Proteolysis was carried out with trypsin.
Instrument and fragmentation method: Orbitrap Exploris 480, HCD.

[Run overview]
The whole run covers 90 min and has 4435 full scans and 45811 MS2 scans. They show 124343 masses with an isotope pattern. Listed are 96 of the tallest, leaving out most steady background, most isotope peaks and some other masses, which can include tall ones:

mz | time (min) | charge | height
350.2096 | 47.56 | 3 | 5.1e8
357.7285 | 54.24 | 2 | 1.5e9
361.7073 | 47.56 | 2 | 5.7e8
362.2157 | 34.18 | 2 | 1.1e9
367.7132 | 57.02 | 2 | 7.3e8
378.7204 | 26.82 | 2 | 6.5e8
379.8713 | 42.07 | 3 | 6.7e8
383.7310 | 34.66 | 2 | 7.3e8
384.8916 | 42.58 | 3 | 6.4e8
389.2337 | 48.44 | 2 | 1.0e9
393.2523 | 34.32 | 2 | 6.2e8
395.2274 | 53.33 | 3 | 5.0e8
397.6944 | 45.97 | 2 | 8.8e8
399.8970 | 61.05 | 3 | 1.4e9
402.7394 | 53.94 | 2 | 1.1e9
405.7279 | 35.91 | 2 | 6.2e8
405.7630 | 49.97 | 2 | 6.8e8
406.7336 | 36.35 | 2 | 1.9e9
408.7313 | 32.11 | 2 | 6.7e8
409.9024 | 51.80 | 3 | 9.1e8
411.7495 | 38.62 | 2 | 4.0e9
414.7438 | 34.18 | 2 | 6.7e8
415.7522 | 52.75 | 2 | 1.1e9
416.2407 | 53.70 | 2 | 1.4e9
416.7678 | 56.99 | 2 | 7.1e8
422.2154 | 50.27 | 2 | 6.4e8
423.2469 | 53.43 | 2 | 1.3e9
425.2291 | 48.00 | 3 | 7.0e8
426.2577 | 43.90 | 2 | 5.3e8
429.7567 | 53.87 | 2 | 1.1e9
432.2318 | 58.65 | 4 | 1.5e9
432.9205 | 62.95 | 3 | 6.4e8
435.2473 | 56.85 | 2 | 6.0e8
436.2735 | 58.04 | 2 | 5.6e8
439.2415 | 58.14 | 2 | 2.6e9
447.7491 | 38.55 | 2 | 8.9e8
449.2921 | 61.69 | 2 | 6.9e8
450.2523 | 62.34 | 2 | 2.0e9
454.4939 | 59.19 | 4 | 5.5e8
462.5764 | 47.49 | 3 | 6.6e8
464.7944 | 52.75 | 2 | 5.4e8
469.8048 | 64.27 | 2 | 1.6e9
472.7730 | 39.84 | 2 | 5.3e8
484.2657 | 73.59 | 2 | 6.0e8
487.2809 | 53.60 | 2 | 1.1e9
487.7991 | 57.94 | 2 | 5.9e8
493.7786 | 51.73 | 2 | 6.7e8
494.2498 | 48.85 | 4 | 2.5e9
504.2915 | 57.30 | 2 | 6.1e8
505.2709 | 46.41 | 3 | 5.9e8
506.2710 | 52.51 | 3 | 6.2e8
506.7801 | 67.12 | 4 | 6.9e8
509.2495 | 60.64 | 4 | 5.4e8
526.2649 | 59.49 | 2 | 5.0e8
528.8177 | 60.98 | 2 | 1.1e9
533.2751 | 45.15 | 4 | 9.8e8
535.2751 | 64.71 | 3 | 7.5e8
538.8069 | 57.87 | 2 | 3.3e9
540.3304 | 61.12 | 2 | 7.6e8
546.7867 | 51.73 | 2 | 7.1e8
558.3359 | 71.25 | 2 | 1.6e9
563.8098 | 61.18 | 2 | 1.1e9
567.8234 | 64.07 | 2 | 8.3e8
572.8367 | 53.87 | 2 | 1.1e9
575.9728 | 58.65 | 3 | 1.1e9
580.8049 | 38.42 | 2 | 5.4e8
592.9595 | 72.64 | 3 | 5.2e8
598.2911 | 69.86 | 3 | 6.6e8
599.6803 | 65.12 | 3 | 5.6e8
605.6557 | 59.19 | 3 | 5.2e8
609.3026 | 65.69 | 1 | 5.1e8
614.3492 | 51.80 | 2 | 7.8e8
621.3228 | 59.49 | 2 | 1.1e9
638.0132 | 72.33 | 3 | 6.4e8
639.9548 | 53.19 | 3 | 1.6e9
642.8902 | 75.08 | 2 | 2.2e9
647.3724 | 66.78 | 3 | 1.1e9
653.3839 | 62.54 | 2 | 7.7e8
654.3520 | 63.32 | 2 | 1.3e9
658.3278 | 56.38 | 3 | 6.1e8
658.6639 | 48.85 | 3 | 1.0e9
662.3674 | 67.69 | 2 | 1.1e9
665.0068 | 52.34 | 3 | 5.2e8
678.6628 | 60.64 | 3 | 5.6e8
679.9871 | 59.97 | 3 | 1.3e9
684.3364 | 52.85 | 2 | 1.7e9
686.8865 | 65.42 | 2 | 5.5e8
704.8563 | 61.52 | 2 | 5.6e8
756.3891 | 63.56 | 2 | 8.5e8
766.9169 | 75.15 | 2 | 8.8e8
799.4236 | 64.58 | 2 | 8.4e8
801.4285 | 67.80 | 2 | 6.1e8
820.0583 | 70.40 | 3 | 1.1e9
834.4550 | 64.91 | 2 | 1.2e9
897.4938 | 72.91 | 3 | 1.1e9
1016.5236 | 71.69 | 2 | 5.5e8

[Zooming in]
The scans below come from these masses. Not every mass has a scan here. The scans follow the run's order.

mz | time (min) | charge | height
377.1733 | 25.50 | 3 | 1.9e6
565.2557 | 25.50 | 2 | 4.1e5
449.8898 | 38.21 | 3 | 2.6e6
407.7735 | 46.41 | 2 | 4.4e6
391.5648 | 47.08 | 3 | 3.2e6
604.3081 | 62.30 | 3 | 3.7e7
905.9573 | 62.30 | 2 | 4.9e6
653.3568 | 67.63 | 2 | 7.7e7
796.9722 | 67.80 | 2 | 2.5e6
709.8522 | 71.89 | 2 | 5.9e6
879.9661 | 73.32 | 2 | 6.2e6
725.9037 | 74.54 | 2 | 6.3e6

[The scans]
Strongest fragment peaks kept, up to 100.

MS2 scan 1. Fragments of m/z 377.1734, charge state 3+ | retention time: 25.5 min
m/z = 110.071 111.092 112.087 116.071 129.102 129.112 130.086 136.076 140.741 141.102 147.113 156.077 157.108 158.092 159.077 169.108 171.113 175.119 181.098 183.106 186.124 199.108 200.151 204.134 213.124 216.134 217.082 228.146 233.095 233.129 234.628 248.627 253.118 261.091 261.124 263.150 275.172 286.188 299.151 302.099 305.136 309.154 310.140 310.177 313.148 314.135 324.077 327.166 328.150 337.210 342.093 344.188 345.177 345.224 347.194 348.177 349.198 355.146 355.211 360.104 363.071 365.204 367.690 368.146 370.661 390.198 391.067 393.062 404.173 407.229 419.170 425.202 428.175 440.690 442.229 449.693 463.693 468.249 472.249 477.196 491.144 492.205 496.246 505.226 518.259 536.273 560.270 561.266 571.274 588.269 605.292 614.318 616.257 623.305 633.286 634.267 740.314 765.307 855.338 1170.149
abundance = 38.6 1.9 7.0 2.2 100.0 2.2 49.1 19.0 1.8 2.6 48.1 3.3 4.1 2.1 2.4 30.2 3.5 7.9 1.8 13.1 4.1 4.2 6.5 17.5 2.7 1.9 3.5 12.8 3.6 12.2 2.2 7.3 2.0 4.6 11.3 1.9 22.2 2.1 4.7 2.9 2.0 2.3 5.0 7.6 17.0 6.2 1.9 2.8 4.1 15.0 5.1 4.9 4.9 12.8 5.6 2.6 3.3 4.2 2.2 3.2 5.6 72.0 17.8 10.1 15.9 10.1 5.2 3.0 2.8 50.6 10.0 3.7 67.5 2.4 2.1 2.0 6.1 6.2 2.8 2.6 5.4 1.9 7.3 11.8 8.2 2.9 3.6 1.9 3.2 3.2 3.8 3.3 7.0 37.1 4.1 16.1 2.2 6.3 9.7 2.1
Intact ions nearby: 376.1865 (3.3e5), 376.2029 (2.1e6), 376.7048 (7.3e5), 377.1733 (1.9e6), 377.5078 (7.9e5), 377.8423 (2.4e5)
Candidate: RAHMEDDAGK
Certainty: firm
Matched peaks: 110.071 is H immonium; 112.087 is R-NH3 immonium; 129.102 is y1-H2O; 129.112 is a1; 130.086 is y1-NH3; 147.113 is y1; 183.106 is b3²⁺; 186.124 is y2-H2O; 200.151 is a2; 204.134 is y2; 228.146 is b2; 233.095 is internal ME-CO; 248.627 is b4²⁺; 253.118 is y5²⁺; 261.091 is internal ME; 275.172 is y3; 302.099 is internal DDA; 313.148 is b5²⁺; 337.210 is a3; 342.093 is internal EDD-H2O; 347.194 is b3-H2O; 348.177 is b3-NH3; 360.104 is internal EDD; 365.204 is b3; 370.661 is b6²⁺; 390.198 is y4; 419.170 is b7-H2O²⁺; 428.175 is b7²⁺; 463.693 is b8²⁺; 468.249 is a4; 491.144 is internal MEDD; 492.205 is b9²⁺; 496.246 is b4; 505.226 is y5; 616.257 is y6-H2O; 634.267 is y6; 740.314 is b6; 765.307 is y7; 855.338 is b7

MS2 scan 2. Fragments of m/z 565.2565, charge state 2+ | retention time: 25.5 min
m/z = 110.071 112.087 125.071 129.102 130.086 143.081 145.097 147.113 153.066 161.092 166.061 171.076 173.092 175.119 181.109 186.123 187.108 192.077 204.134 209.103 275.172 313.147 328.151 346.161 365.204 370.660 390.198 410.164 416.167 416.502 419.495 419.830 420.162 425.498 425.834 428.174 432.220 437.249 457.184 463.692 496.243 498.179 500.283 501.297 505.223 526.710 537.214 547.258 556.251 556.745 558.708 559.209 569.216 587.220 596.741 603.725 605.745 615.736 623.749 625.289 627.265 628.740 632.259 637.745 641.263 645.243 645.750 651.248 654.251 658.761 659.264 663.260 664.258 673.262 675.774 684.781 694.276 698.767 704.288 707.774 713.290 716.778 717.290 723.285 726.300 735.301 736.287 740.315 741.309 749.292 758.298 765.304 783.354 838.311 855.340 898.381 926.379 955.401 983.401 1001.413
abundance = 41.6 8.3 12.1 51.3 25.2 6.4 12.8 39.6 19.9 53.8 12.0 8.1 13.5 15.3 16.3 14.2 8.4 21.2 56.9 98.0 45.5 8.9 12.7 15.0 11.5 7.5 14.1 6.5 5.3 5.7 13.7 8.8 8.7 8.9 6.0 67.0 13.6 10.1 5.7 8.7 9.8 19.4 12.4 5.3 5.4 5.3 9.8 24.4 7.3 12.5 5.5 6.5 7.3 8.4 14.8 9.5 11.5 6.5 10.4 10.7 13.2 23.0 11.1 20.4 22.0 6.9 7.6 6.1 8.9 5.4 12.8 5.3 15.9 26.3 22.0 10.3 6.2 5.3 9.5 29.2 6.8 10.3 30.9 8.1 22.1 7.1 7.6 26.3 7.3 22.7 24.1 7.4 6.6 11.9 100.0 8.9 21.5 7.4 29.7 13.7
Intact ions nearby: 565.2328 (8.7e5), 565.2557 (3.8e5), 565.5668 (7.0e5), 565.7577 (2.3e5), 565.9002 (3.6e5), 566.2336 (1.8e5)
Same neutral mass as scan 1, in a different charge state and at about the same time. The peaks in common include that scan's b7²⁺, b8²⁺, y1, y2, y3, y4, y5 and y7.
Candidate: RAHMEDDAGK
Certainty: firm
Matched peaks: 110.071 is H immonium; 112.087 is R-NH3 immonium; 129.102 is y1-H2O; 130.086 is y1-NH3; 147.113 is y1; 186.123 is y2-H2O; 187.108 is y2-NH3; 204.134 is y2; 275.172 is y3; 313.147 is b5²⁺; 365.204 is b3; 370.660 is b6²⁺; 390.198 is y4; 428.174 is b7²⁺; 463.692 is b8²⁺; 496.243 is b4; 505.223 is y5; 556.251 is p-H2O²⁺; 556.745 is p-NH3²⁺; 625.289 is b5; 723.285 is b6-NH3; 740.315 is b6; 765.304 is y7; 838.311 is b7-NH3; 855.340 is b7; 898.381 is a8; 926.379 is b8; 955.401 is y9-H2O; 983.401 is b9

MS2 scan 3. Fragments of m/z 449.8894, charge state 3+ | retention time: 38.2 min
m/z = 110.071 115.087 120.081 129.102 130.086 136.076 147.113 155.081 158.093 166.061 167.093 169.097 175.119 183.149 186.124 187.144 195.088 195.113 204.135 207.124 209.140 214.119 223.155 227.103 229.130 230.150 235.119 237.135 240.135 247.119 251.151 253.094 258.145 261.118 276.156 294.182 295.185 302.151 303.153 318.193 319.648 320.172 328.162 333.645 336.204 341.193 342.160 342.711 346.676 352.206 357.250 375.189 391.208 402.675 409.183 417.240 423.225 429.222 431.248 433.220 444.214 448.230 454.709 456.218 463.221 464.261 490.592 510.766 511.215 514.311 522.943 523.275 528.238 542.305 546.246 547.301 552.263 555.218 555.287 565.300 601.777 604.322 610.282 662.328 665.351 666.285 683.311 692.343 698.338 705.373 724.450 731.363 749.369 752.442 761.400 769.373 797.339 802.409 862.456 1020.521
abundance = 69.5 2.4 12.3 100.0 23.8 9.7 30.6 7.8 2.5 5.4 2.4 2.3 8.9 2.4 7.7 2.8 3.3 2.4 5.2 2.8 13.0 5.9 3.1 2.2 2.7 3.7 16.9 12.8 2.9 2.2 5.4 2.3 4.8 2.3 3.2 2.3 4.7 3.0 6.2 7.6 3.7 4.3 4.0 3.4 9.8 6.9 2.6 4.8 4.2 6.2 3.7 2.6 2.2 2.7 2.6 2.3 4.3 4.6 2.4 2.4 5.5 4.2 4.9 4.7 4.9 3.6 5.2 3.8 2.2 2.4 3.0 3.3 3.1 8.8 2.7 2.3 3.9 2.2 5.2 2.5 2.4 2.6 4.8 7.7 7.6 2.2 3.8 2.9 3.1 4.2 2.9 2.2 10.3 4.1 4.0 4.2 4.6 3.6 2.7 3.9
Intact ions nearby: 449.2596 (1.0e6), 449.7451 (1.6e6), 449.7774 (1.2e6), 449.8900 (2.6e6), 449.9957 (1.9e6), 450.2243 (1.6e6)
Candidate: KDSNTHLEFEK
Certainty: firm
Matched peaks: 110.071 is H immonium; 120.081 is F immonium; 129.102 is y1-H2O; 130.086 is y1-NH3; 147.113 is y1; 227.103 is b2-NH3; 258.145 is y2-H2O; 276.156 is y2; 333.645 is b6-NH3²⁺; 342.160 is b6²⁺; 423.225 is y3; 444.214 is p-NH3³⁺; 454.709 is b8-NH3²⁺; 463.221 is b8²⁺; 528.238 is b5-H2O; 546.246 is b5; 552.263 is y4; 610.282 is y10²⁺; 665.351 is y5; 666.285 is b6-NH3; 683.311 is b6; 802.409 is y6
Probably mixed in: TKPHVNVGTIGHVDHGK (4+), giving 204.135 is y2; 230.150 is b2; 341.193 is y3; 456.218 is y4; 464.261 is b4; 555.287 is y5; 692.343 is y6; 749.369 is y7; 862.456 is y8; 1020.521 is y10

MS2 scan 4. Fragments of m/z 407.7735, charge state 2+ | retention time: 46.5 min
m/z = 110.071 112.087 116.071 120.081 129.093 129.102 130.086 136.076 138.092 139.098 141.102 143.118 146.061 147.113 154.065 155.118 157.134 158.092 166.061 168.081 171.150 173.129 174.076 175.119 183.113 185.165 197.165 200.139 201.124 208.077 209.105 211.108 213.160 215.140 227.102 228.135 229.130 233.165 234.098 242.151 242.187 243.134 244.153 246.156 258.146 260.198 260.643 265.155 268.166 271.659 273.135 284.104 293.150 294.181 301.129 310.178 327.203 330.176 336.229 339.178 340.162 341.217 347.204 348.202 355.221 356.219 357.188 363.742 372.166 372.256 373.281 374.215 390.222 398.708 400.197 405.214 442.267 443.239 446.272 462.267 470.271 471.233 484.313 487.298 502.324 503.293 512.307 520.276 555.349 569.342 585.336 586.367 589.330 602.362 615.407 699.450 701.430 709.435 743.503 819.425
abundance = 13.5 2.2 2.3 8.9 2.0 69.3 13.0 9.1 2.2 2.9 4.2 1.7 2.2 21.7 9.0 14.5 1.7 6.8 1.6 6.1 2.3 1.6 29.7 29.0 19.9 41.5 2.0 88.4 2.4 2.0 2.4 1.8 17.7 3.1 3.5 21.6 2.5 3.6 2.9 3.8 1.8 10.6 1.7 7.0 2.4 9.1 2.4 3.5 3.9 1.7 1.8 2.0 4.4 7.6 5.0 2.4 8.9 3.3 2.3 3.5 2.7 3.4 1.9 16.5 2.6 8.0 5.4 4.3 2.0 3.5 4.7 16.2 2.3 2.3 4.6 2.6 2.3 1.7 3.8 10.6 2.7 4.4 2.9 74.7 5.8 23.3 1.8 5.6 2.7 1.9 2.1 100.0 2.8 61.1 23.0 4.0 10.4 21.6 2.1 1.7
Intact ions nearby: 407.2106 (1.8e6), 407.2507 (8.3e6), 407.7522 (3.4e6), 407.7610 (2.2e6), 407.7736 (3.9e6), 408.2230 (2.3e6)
Candidate: AKLEILK
Certainty: good
Matched peaks: 129.102 is y1-H2O; 130.086 is y1-NH3; 147.113 is y1; 183.113 is b2-NH3; 200.139 is b2; 242.187 is y2-H2O; 260.198 is y2; 363.742 is y6-NH3²⁺; 372.256 is y6²⁺; 373.281 is y3; 442.267 is b4; 484.313 is y4-H2O; 502.324 is y4; 555.349 is b5; 615.407 is y5; 743.503 is y6
Probably mixed in: VYHAVEPEFK (3+), giving 294.181 is y2; 400.197 is b3; 471.233 is b4; 520.276 is y4; 819.425 is y7

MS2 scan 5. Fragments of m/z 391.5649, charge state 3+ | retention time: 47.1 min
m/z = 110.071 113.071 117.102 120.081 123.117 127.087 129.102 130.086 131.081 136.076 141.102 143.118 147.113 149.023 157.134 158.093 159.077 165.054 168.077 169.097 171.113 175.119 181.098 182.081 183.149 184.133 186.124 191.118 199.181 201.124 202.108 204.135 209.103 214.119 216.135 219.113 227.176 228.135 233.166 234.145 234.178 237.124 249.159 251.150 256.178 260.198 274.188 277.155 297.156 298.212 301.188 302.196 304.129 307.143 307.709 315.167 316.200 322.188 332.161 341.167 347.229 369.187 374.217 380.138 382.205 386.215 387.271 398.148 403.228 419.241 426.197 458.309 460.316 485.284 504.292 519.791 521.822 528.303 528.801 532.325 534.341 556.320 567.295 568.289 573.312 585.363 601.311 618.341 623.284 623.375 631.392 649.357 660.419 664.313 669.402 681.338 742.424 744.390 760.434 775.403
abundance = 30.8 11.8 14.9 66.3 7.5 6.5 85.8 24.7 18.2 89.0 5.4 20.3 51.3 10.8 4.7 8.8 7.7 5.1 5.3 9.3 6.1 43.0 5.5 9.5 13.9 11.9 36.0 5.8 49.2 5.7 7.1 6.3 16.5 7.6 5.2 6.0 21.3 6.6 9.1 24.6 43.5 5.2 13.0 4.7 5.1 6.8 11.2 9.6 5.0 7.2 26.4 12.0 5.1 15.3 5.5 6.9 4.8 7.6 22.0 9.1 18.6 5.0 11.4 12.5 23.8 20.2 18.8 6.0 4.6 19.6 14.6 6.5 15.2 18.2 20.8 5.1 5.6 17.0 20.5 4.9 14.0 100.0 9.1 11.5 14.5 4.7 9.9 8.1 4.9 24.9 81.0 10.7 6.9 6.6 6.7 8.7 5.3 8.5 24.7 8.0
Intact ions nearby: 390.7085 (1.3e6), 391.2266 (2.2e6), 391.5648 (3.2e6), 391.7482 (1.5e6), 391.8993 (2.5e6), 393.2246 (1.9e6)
Candidate: VQGKEPFIVR
Certainty: firm
Matched peaks: 120.081 is F immonium; 158.093 is y1-NH3; 175.119 is y1; 228.135 is b2; 256.178 is y2-H2O; 274.188 is y2; 316.200 is y5²⁺; 387.271 is y3; 528.303 is y9-H2O²⁺; 528.801 is y9-NH3²⁺; 534.341 is y4; 631.392 is y5; 742.424 is y6-H2O; 760.434 is y6

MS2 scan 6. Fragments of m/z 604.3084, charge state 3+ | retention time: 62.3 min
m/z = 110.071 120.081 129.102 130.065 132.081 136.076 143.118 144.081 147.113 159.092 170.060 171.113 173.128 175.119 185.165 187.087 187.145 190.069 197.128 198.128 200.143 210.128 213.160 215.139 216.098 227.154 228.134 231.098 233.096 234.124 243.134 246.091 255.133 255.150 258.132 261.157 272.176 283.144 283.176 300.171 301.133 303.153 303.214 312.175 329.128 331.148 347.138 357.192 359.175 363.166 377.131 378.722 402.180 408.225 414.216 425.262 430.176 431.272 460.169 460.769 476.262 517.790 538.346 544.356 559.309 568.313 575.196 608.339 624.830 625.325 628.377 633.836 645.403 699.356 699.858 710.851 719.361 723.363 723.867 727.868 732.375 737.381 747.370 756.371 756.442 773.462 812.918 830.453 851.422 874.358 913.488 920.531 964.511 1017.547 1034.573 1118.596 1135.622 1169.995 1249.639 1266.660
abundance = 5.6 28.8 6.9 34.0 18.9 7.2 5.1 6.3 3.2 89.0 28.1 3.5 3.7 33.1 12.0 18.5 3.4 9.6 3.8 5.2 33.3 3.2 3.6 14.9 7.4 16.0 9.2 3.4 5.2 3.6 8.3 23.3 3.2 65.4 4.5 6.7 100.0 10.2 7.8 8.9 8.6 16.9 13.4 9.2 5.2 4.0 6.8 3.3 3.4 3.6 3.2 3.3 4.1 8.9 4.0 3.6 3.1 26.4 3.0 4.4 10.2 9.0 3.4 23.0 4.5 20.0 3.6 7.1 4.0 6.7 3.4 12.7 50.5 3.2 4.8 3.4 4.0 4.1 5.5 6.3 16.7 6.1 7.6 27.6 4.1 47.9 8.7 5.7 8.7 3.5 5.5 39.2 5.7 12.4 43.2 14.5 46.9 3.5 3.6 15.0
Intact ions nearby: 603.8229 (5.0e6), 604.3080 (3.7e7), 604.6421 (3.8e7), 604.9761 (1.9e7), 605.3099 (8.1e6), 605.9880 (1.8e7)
Candidate: WLGGMMTNFQTIQKR
Certainty: firm
Matched peaks: 120.081 is F immonium; 143.118 is internal LG-CO; 159.092 is W immonium; 171.113 is internal LG; 175.119 is y1; 187.145 is internal TI-CO; 197.128 is internal TI-H2O; 215.139 is internal TI; 216.098 is internal TN; 228.134 is internal LGG; 233.096 is internal MT; 246.091 is internal GGM; 272.176 is a2; 300.171 is b2; 303.214 is y2; 329.128 is internal MTN-H2O; 347.138 is internal MTN; 357.192 is b3; 359.175 is internal LGGM; 363.166 is internal TNF; 377.131 is internal GGMM; 378.722 is y6-NH3²⁺; 414.216 is b4; 431.272 is y3; 460.769 is y7²⁺; 517.790 is y8²⁺; 544.356 is y4; 559.309 is y9-H2O²⁺; 568.313 is y9²⁺; 624.830 is y10-H2O²⁺; 625.325 is y10-NH3²⁺; 628.377 is y5-NH3; 633.836 is y10²⁺; 645.403 is y5; 699.356 is y11²⁺; 699.858 is y11²⁺ M+1; 727.868 is y12²⁺; 747.370 is y13-H2O²⁺; 756.371 is y13²⁺; 756.442 is y6-NH3; 773.462 is y6; 812.918 is y14²⁺; 874.358 is b8-NH3; 920.531 is y7; 1017.547 is y8-NH3; 1034.573 is y8; 1118.596 is y9-NH3; 1135.622 is y9; 1249.639 is y10-NH3; 1266.660 is y10

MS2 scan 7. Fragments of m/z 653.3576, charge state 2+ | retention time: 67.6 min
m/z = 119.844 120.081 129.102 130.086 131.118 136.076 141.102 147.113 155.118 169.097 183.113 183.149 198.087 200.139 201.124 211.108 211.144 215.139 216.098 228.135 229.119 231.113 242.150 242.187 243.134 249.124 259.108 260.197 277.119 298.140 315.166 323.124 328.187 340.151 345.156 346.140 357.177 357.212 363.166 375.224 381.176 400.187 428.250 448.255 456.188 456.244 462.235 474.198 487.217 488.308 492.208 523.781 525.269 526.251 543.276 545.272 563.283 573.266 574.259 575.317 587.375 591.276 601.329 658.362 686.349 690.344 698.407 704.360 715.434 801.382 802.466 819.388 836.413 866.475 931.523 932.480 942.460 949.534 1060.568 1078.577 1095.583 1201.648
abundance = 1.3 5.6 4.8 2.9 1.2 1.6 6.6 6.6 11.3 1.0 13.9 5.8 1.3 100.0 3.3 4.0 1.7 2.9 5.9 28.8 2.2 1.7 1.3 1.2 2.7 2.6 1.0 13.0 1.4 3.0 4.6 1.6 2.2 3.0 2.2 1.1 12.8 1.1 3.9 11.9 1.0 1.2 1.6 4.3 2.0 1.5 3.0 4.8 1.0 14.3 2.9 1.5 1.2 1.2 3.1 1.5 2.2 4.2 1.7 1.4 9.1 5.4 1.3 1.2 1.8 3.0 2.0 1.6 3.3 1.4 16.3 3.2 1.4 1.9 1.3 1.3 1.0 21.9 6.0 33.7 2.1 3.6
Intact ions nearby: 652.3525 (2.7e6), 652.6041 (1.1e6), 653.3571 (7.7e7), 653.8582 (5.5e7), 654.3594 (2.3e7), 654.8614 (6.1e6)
Candidate: NIEFSQVLDLK
Certainty: firm
Matched peaks: 120.081 is F immonium; 129.102 is y1-H2O; 130.086 is y1-NH3; 147.113 is y1; 198.087 is internal SQ-H2O; 200.139 is a2; 201.124 is internal LD-CO; 211.108 is b2-NH3; 215.139 is internal IE-CO; 216.098 is internal SQ; 228.135 is b2; 229.119 is internal LD; 242.187 is y2-H2O; 243.134 is internal IE; 249.124 is internal EF-CO; 259.108 is internal EF-H2O; 260.197 is y2; 277.119 is internal EF; 315.166 is internal SQV; 328.187 is internal VLD; 340.151 is b3-NH3; 345.156 is internal FSQ-H2O; 357.177 is b3; 357.212 is y3-H2O; 363.166 is internal FSQ; 375.224 is y3; 428.250 is internal SQVL; 456.244 is internal QVLD; 462.235 is internal FSQV; 487.217 is b4-NH3; 488.308 is y4; 492.208 is internal EFSQ; 563.283 is a5; 573.266 is b5-H2O; 587.375 is y5; 591.276 is b5; 698.407 is y6-NH3; 715.434 is y6; 801.382 is b7-NH3; 802.466 is y7; 931.523 is y8-H2O; 949.534 is y8; 1060.568 is y9-H2O; 1078.577 is y9

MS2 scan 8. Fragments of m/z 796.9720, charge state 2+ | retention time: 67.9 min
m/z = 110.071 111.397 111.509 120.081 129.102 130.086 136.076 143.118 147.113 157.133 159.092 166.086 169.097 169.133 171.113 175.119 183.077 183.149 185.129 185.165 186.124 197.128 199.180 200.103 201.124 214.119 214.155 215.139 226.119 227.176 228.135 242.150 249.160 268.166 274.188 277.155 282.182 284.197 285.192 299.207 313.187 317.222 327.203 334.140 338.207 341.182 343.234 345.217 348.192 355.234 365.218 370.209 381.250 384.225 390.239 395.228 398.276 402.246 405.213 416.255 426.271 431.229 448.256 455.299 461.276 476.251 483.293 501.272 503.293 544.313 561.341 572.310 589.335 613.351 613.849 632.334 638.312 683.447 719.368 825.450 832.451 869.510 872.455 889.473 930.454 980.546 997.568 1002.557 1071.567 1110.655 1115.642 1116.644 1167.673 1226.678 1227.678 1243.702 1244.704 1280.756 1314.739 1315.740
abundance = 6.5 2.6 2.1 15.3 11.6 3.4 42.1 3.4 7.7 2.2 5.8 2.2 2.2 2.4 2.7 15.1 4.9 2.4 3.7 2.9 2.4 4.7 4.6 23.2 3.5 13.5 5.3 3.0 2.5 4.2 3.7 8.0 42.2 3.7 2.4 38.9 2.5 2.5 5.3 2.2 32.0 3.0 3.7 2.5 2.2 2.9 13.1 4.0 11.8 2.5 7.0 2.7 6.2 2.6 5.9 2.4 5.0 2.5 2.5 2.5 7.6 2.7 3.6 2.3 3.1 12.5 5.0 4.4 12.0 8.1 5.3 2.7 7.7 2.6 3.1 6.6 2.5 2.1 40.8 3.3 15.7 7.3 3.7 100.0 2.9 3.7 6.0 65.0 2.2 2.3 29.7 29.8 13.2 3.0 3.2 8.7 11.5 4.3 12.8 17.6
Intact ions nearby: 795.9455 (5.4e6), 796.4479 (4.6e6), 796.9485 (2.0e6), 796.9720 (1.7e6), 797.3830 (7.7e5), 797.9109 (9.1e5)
Candidate: GGVVLGIQGEINIPVK
Certainty: good
Matched peaks: 129.102 is y1-H2O; 130.086 is y1-NH3; 147.113 is y1; 186.124 is a3; 214.119 is b3; 285.192 is a4; 313.187 is b4; 343.234 is y3; 398.276 is a5; 426.271 is b5; 455.299 is a6; 483.293 is b6; 683.447 is y6; 869.510 is y8; 980.546 is y9-NH3; 997.568 is y9; 1110.655 is y10; 1167.673 is y11; 1280.756 is y12
Probably mixed in: YLAQLLGISETQVR (2+), giving 175.119 is y1; 274.188 is y2; 277.155 is b2; 348.192 is b3; 402.246 is y3; 476.251 is b4; 503.293 is y4; 589.335 is b5; 632.334 is y5; 719.368 is y6; 832.451 is y7; 889.473 is y8; 1002.557 is y9; 1115.642 is y10; 1243.702 is y11; 1314.739 is y12

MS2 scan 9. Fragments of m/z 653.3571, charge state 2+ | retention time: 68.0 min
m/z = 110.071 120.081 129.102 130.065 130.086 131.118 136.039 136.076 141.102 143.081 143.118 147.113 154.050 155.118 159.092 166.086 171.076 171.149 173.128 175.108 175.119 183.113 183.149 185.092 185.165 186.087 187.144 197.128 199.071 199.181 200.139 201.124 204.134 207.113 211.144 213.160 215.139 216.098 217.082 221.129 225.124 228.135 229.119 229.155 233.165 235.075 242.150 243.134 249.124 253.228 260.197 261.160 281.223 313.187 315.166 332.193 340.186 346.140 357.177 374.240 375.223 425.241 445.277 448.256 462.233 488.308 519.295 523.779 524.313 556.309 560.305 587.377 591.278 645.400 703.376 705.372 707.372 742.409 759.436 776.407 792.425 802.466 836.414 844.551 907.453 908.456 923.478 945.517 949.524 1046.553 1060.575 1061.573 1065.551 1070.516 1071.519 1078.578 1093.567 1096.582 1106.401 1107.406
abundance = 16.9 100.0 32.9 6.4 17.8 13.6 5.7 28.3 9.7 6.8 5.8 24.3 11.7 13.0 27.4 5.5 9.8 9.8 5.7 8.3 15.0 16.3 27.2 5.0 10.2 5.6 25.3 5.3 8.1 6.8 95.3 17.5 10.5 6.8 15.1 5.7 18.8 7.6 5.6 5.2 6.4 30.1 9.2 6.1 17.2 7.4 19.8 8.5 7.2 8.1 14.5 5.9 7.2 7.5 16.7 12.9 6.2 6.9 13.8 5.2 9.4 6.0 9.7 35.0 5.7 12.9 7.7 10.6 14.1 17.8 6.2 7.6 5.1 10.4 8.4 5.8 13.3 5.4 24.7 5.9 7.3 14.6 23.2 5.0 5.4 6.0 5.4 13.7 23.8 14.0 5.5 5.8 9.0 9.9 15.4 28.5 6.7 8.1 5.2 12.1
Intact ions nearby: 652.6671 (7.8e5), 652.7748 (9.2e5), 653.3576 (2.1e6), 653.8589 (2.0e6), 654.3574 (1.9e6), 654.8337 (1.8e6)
Same precursor as scan 7 and at about the same time. Recurring here: that scan's b5, y1, y2, y3, y4, y5, y7 and y9.
Candidate: NIEFSQVLDLK
Certainty: firm
Matched peaks: 120.081 is F immonium; 129.102 is y1-H2O; 130.086 is y1-NH3; 147.113 is y1; 200.139 is a2; 228.135 is b2; 260.197 is y2; 315.166 is internal SQV; 357.177 is b3; 375.223 is y3; 462.233 is internal FSQV; 488.308 is y4; 587.377 is y5; 591.278 is b5; 802.466 is y7; 1060.575 is y9-H2O; 1061.573 is y9-H2O M+1; 1078.578 is y9
Probably mixed in: LQAAFAWAPGFK (2+), giving 242.150 is b2; 313.187 is b3; 448.256 is y4; 519.295 is y5; 705.372 is y6; 776.407 is y7; 923.478 is y8; 1065.551 is y10

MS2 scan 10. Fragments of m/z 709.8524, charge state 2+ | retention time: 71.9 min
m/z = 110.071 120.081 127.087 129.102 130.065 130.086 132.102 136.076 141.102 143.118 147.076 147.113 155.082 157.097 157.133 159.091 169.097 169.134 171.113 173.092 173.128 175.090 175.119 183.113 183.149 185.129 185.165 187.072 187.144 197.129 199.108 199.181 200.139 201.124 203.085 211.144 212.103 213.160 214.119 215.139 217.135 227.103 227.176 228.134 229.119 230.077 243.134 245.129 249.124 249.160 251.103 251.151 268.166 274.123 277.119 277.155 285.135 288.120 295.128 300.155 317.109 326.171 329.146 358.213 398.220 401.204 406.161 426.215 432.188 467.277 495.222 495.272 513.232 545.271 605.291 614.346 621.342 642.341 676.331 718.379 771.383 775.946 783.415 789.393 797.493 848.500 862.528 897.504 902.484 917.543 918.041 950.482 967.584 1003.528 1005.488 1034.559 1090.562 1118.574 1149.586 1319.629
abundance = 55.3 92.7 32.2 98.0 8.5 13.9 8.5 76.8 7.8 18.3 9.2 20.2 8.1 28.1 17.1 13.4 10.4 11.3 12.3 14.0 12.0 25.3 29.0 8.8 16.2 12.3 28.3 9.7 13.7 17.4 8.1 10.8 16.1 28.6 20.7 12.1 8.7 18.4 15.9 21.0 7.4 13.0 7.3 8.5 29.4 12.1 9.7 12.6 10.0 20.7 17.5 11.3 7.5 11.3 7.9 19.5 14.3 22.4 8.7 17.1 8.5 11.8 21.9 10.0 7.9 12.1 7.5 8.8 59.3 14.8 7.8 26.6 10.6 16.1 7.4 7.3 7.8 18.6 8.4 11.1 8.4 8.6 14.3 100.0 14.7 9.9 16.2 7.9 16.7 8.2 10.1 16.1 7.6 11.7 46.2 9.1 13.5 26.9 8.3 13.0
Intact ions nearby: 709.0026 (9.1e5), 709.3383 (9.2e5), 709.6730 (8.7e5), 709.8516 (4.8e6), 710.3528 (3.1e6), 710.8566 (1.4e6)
Candidate: VGGDSTLPFLHFE
Certainty: firm
Matched peaks: 110.071 is H immonium; 120.081 is F immonium; 129.102 is a2; 157.097 is b2; 214.119 is b3; 230.077 is internal GGD; 277.119 is y2-H2O; 295.128 is y2; 317.109 is internal GGDS; 329.146 is b4; 358.213 is internal LPF; 398.220 is internal FLH; 432.188 is y3; 495.272 is internal PFLH; 545.271 is y4; 642.341 is internal PFLHF; 771.383 is y6-H2O; 789.393 is y6; 902.484 is y7; 1003.528 is y8; 1090.562 is y9; 1319.629 is y12

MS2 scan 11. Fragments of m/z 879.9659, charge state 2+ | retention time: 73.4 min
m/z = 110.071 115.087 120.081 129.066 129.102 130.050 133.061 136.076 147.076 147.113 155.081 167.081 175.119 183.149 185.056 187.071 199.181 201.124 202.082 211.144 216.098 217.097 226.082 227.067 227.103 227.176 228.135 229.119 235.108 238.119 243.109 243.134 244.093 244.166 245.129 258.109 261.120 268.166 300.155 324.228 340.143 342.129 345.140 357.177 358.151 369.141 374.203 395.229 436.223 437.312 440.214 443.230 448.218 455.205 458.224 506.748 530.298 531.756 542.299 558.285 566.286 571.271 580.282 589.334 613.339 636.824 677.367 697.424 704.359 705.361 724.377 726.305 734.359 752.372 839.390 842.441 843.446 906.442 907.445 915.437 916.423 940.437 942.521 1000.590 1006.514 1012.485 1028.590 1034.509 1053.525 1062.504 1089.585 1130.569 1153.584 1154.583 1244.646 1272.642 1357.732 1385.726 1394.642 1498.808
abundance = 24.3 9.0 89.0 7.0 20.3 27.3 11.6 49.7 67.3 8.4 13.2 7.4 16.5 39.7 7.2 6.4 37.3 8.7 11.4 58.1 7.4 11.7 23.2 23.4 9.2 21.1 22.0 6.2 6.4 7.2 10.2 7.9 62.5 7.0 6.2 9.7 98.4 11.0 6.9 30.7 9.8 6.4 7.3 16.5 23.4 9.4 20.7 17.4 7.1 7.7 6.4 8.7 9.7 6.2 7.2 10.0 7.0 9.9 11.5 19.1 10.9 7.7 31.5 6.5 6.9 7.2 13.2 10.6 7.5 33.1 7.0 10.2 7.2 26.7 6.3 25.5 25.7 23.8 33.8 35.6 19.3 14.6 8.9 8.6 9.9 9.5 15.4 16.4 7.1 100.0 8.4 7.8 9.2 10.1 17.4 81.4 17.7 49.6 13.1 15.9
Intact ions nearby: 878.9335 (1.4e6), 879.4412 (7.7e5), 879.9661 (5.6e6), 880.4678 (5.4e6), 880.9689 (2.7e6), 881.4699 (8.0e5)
Candidate: GYHPPTVYFPLIINQ
Certainty: firm
Matched peaks: 110.071 is H immonium; 120.081 is F immonium; 129.066 is y1-H2O; 130.050 is y1-NH3; 136.076 is Y immonium; 147.076 is y1; 183.149 is internal PL-CO; 199.181 is internal LI-CO; 201.124 is internal TV; 211.144 is internal PL; 227.176 is internal LI; 228.135 is internal IN; 243.109 is y2-H2O; 244.093 is y2-NH3; 245.129 is internal FP; 261.120 is y2; 324.228 is internal PLI; 340.143 is b3-H2O; 357.177 is y3-NH3; 358.151 is b3; 374.203 is y3; 395.229 is internal PPTV; 437.312 is internal PLII; 455.205 is b4; 458.224 is b8²⁺; 531.756 is b9²⁺; 571.271 is b10-H2O²⁺; 580.282 is b10²⁺; 636.824 is b11²⁺; 697.424 is y6; 705.361 is internal PPTVYF; 724.377 is a7; 734.359 is b7-H2O; 752.372 is b7; 842.441 is y14-H2O²⁺; 915.437 is b8; 1034.509 is a9; 1062.504 is b9; 1244.646 is a11; 1272.642 is b11; 1357.732 is a12; 1385.726 is b12; 1498.808 is b13

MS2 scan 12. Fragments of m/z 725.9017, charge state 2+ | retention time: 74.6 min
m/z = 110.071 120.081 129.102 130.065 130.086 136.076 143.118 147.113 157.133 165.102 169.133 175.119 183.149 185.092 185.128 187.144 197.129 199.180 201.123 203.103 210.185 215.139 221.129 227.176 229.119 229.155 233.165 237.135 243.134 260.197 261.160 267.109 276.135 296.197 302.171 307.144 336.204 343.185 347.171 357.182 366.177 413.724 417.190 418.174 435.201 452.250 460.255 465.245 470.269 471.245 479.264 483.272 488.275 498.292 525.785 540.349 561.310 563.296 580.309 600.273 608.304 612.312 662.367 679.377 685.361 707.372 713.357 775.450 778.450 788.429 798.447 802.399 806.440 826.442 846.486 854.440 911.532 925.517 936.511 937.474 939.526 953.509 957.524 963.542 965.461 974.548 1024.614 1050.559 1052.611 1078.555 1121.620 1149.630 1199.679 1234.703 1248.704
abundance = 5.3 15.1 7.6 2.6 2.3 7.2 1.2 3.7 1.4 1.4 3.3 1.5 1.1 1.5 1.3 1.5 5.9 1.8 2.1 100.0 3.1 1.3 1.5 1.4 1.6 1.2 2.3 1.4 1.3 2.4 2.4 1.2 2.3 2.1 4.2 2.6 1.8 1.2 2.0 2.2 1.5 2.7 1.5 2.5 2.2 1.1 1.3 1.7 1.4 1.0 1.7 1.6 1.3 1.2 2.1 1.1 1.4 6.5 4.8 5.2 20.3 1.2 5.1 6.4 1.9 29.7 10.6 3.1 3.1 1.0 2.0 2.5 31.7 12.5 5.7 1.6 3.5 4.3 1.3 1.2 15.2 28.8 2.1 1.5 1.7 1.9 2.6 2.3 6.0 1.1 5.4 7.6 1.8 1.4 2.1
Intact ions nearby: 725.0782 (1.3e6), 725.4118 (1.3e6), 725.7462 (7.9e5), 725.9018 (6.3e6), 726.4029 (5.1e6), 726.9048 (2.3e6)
Candidate: DLLEHVVFPVVPS
Certainty: firm
Matched peaks: 110.071 is H immonium; 120.081 is F immonium; 169.133 is internal PV-CO; 185.092 is y2-H2O; 197.129 is internal PV; 199.180 is internal LL-CO; 201.123 is a2; 203.103 is y2; 215.139 is internal LE-CO; 227.176 is internal LL; 229.119 is b2; 237.135 is internal HV; 243.134 is internal LE; 267.109 is internal EH; 296.197 is internal PVV; 302.171 is y3; 336.204 is internal HVV; 366.177 is internal EHV; 465.245 is internal EHVV; 471.245 is b4; 479.264 is internal LEHV; 483.272 is internal HVVF; 498.292 is y5; 525.785 is b9²⁺; 580.309 is a5; 608.304 is b5; 679.377 is a6; 707.372 is b6; 778.450 is a7; 788.429 is b7-H2O; 806.440 is b7; 925.517 is a8; 953.509 is b8; 1050.559 is b9; 1149.630 is b10; 1248.704 is b11

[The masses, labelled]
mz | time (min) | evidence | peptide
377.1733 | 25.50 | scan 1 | RAHMEDDAGK
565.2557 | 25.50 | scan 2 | RAHMEDDAGK
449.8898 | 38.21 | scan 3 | KDSNTHLEFEK
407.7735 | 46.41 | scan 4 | AKLEILK
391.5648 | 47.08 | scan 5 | VQGKEPFIVR
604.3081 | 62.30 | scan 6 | WLGGMMTNFQTIQKR
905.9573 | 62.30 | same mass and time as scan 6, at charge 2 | WLGGMMTNFQTIQKR
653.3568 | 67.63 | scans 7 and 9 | NIEFSQVLDLK
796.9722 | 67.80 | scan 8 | GGVVLGIQGEINIPVK
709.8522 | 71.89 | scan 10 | VGGDSTLPFLHFE
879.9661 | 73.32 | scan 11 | GYHPPTVYFPLIINQ
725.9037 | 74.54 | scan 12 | DLLEHVVFPVVPS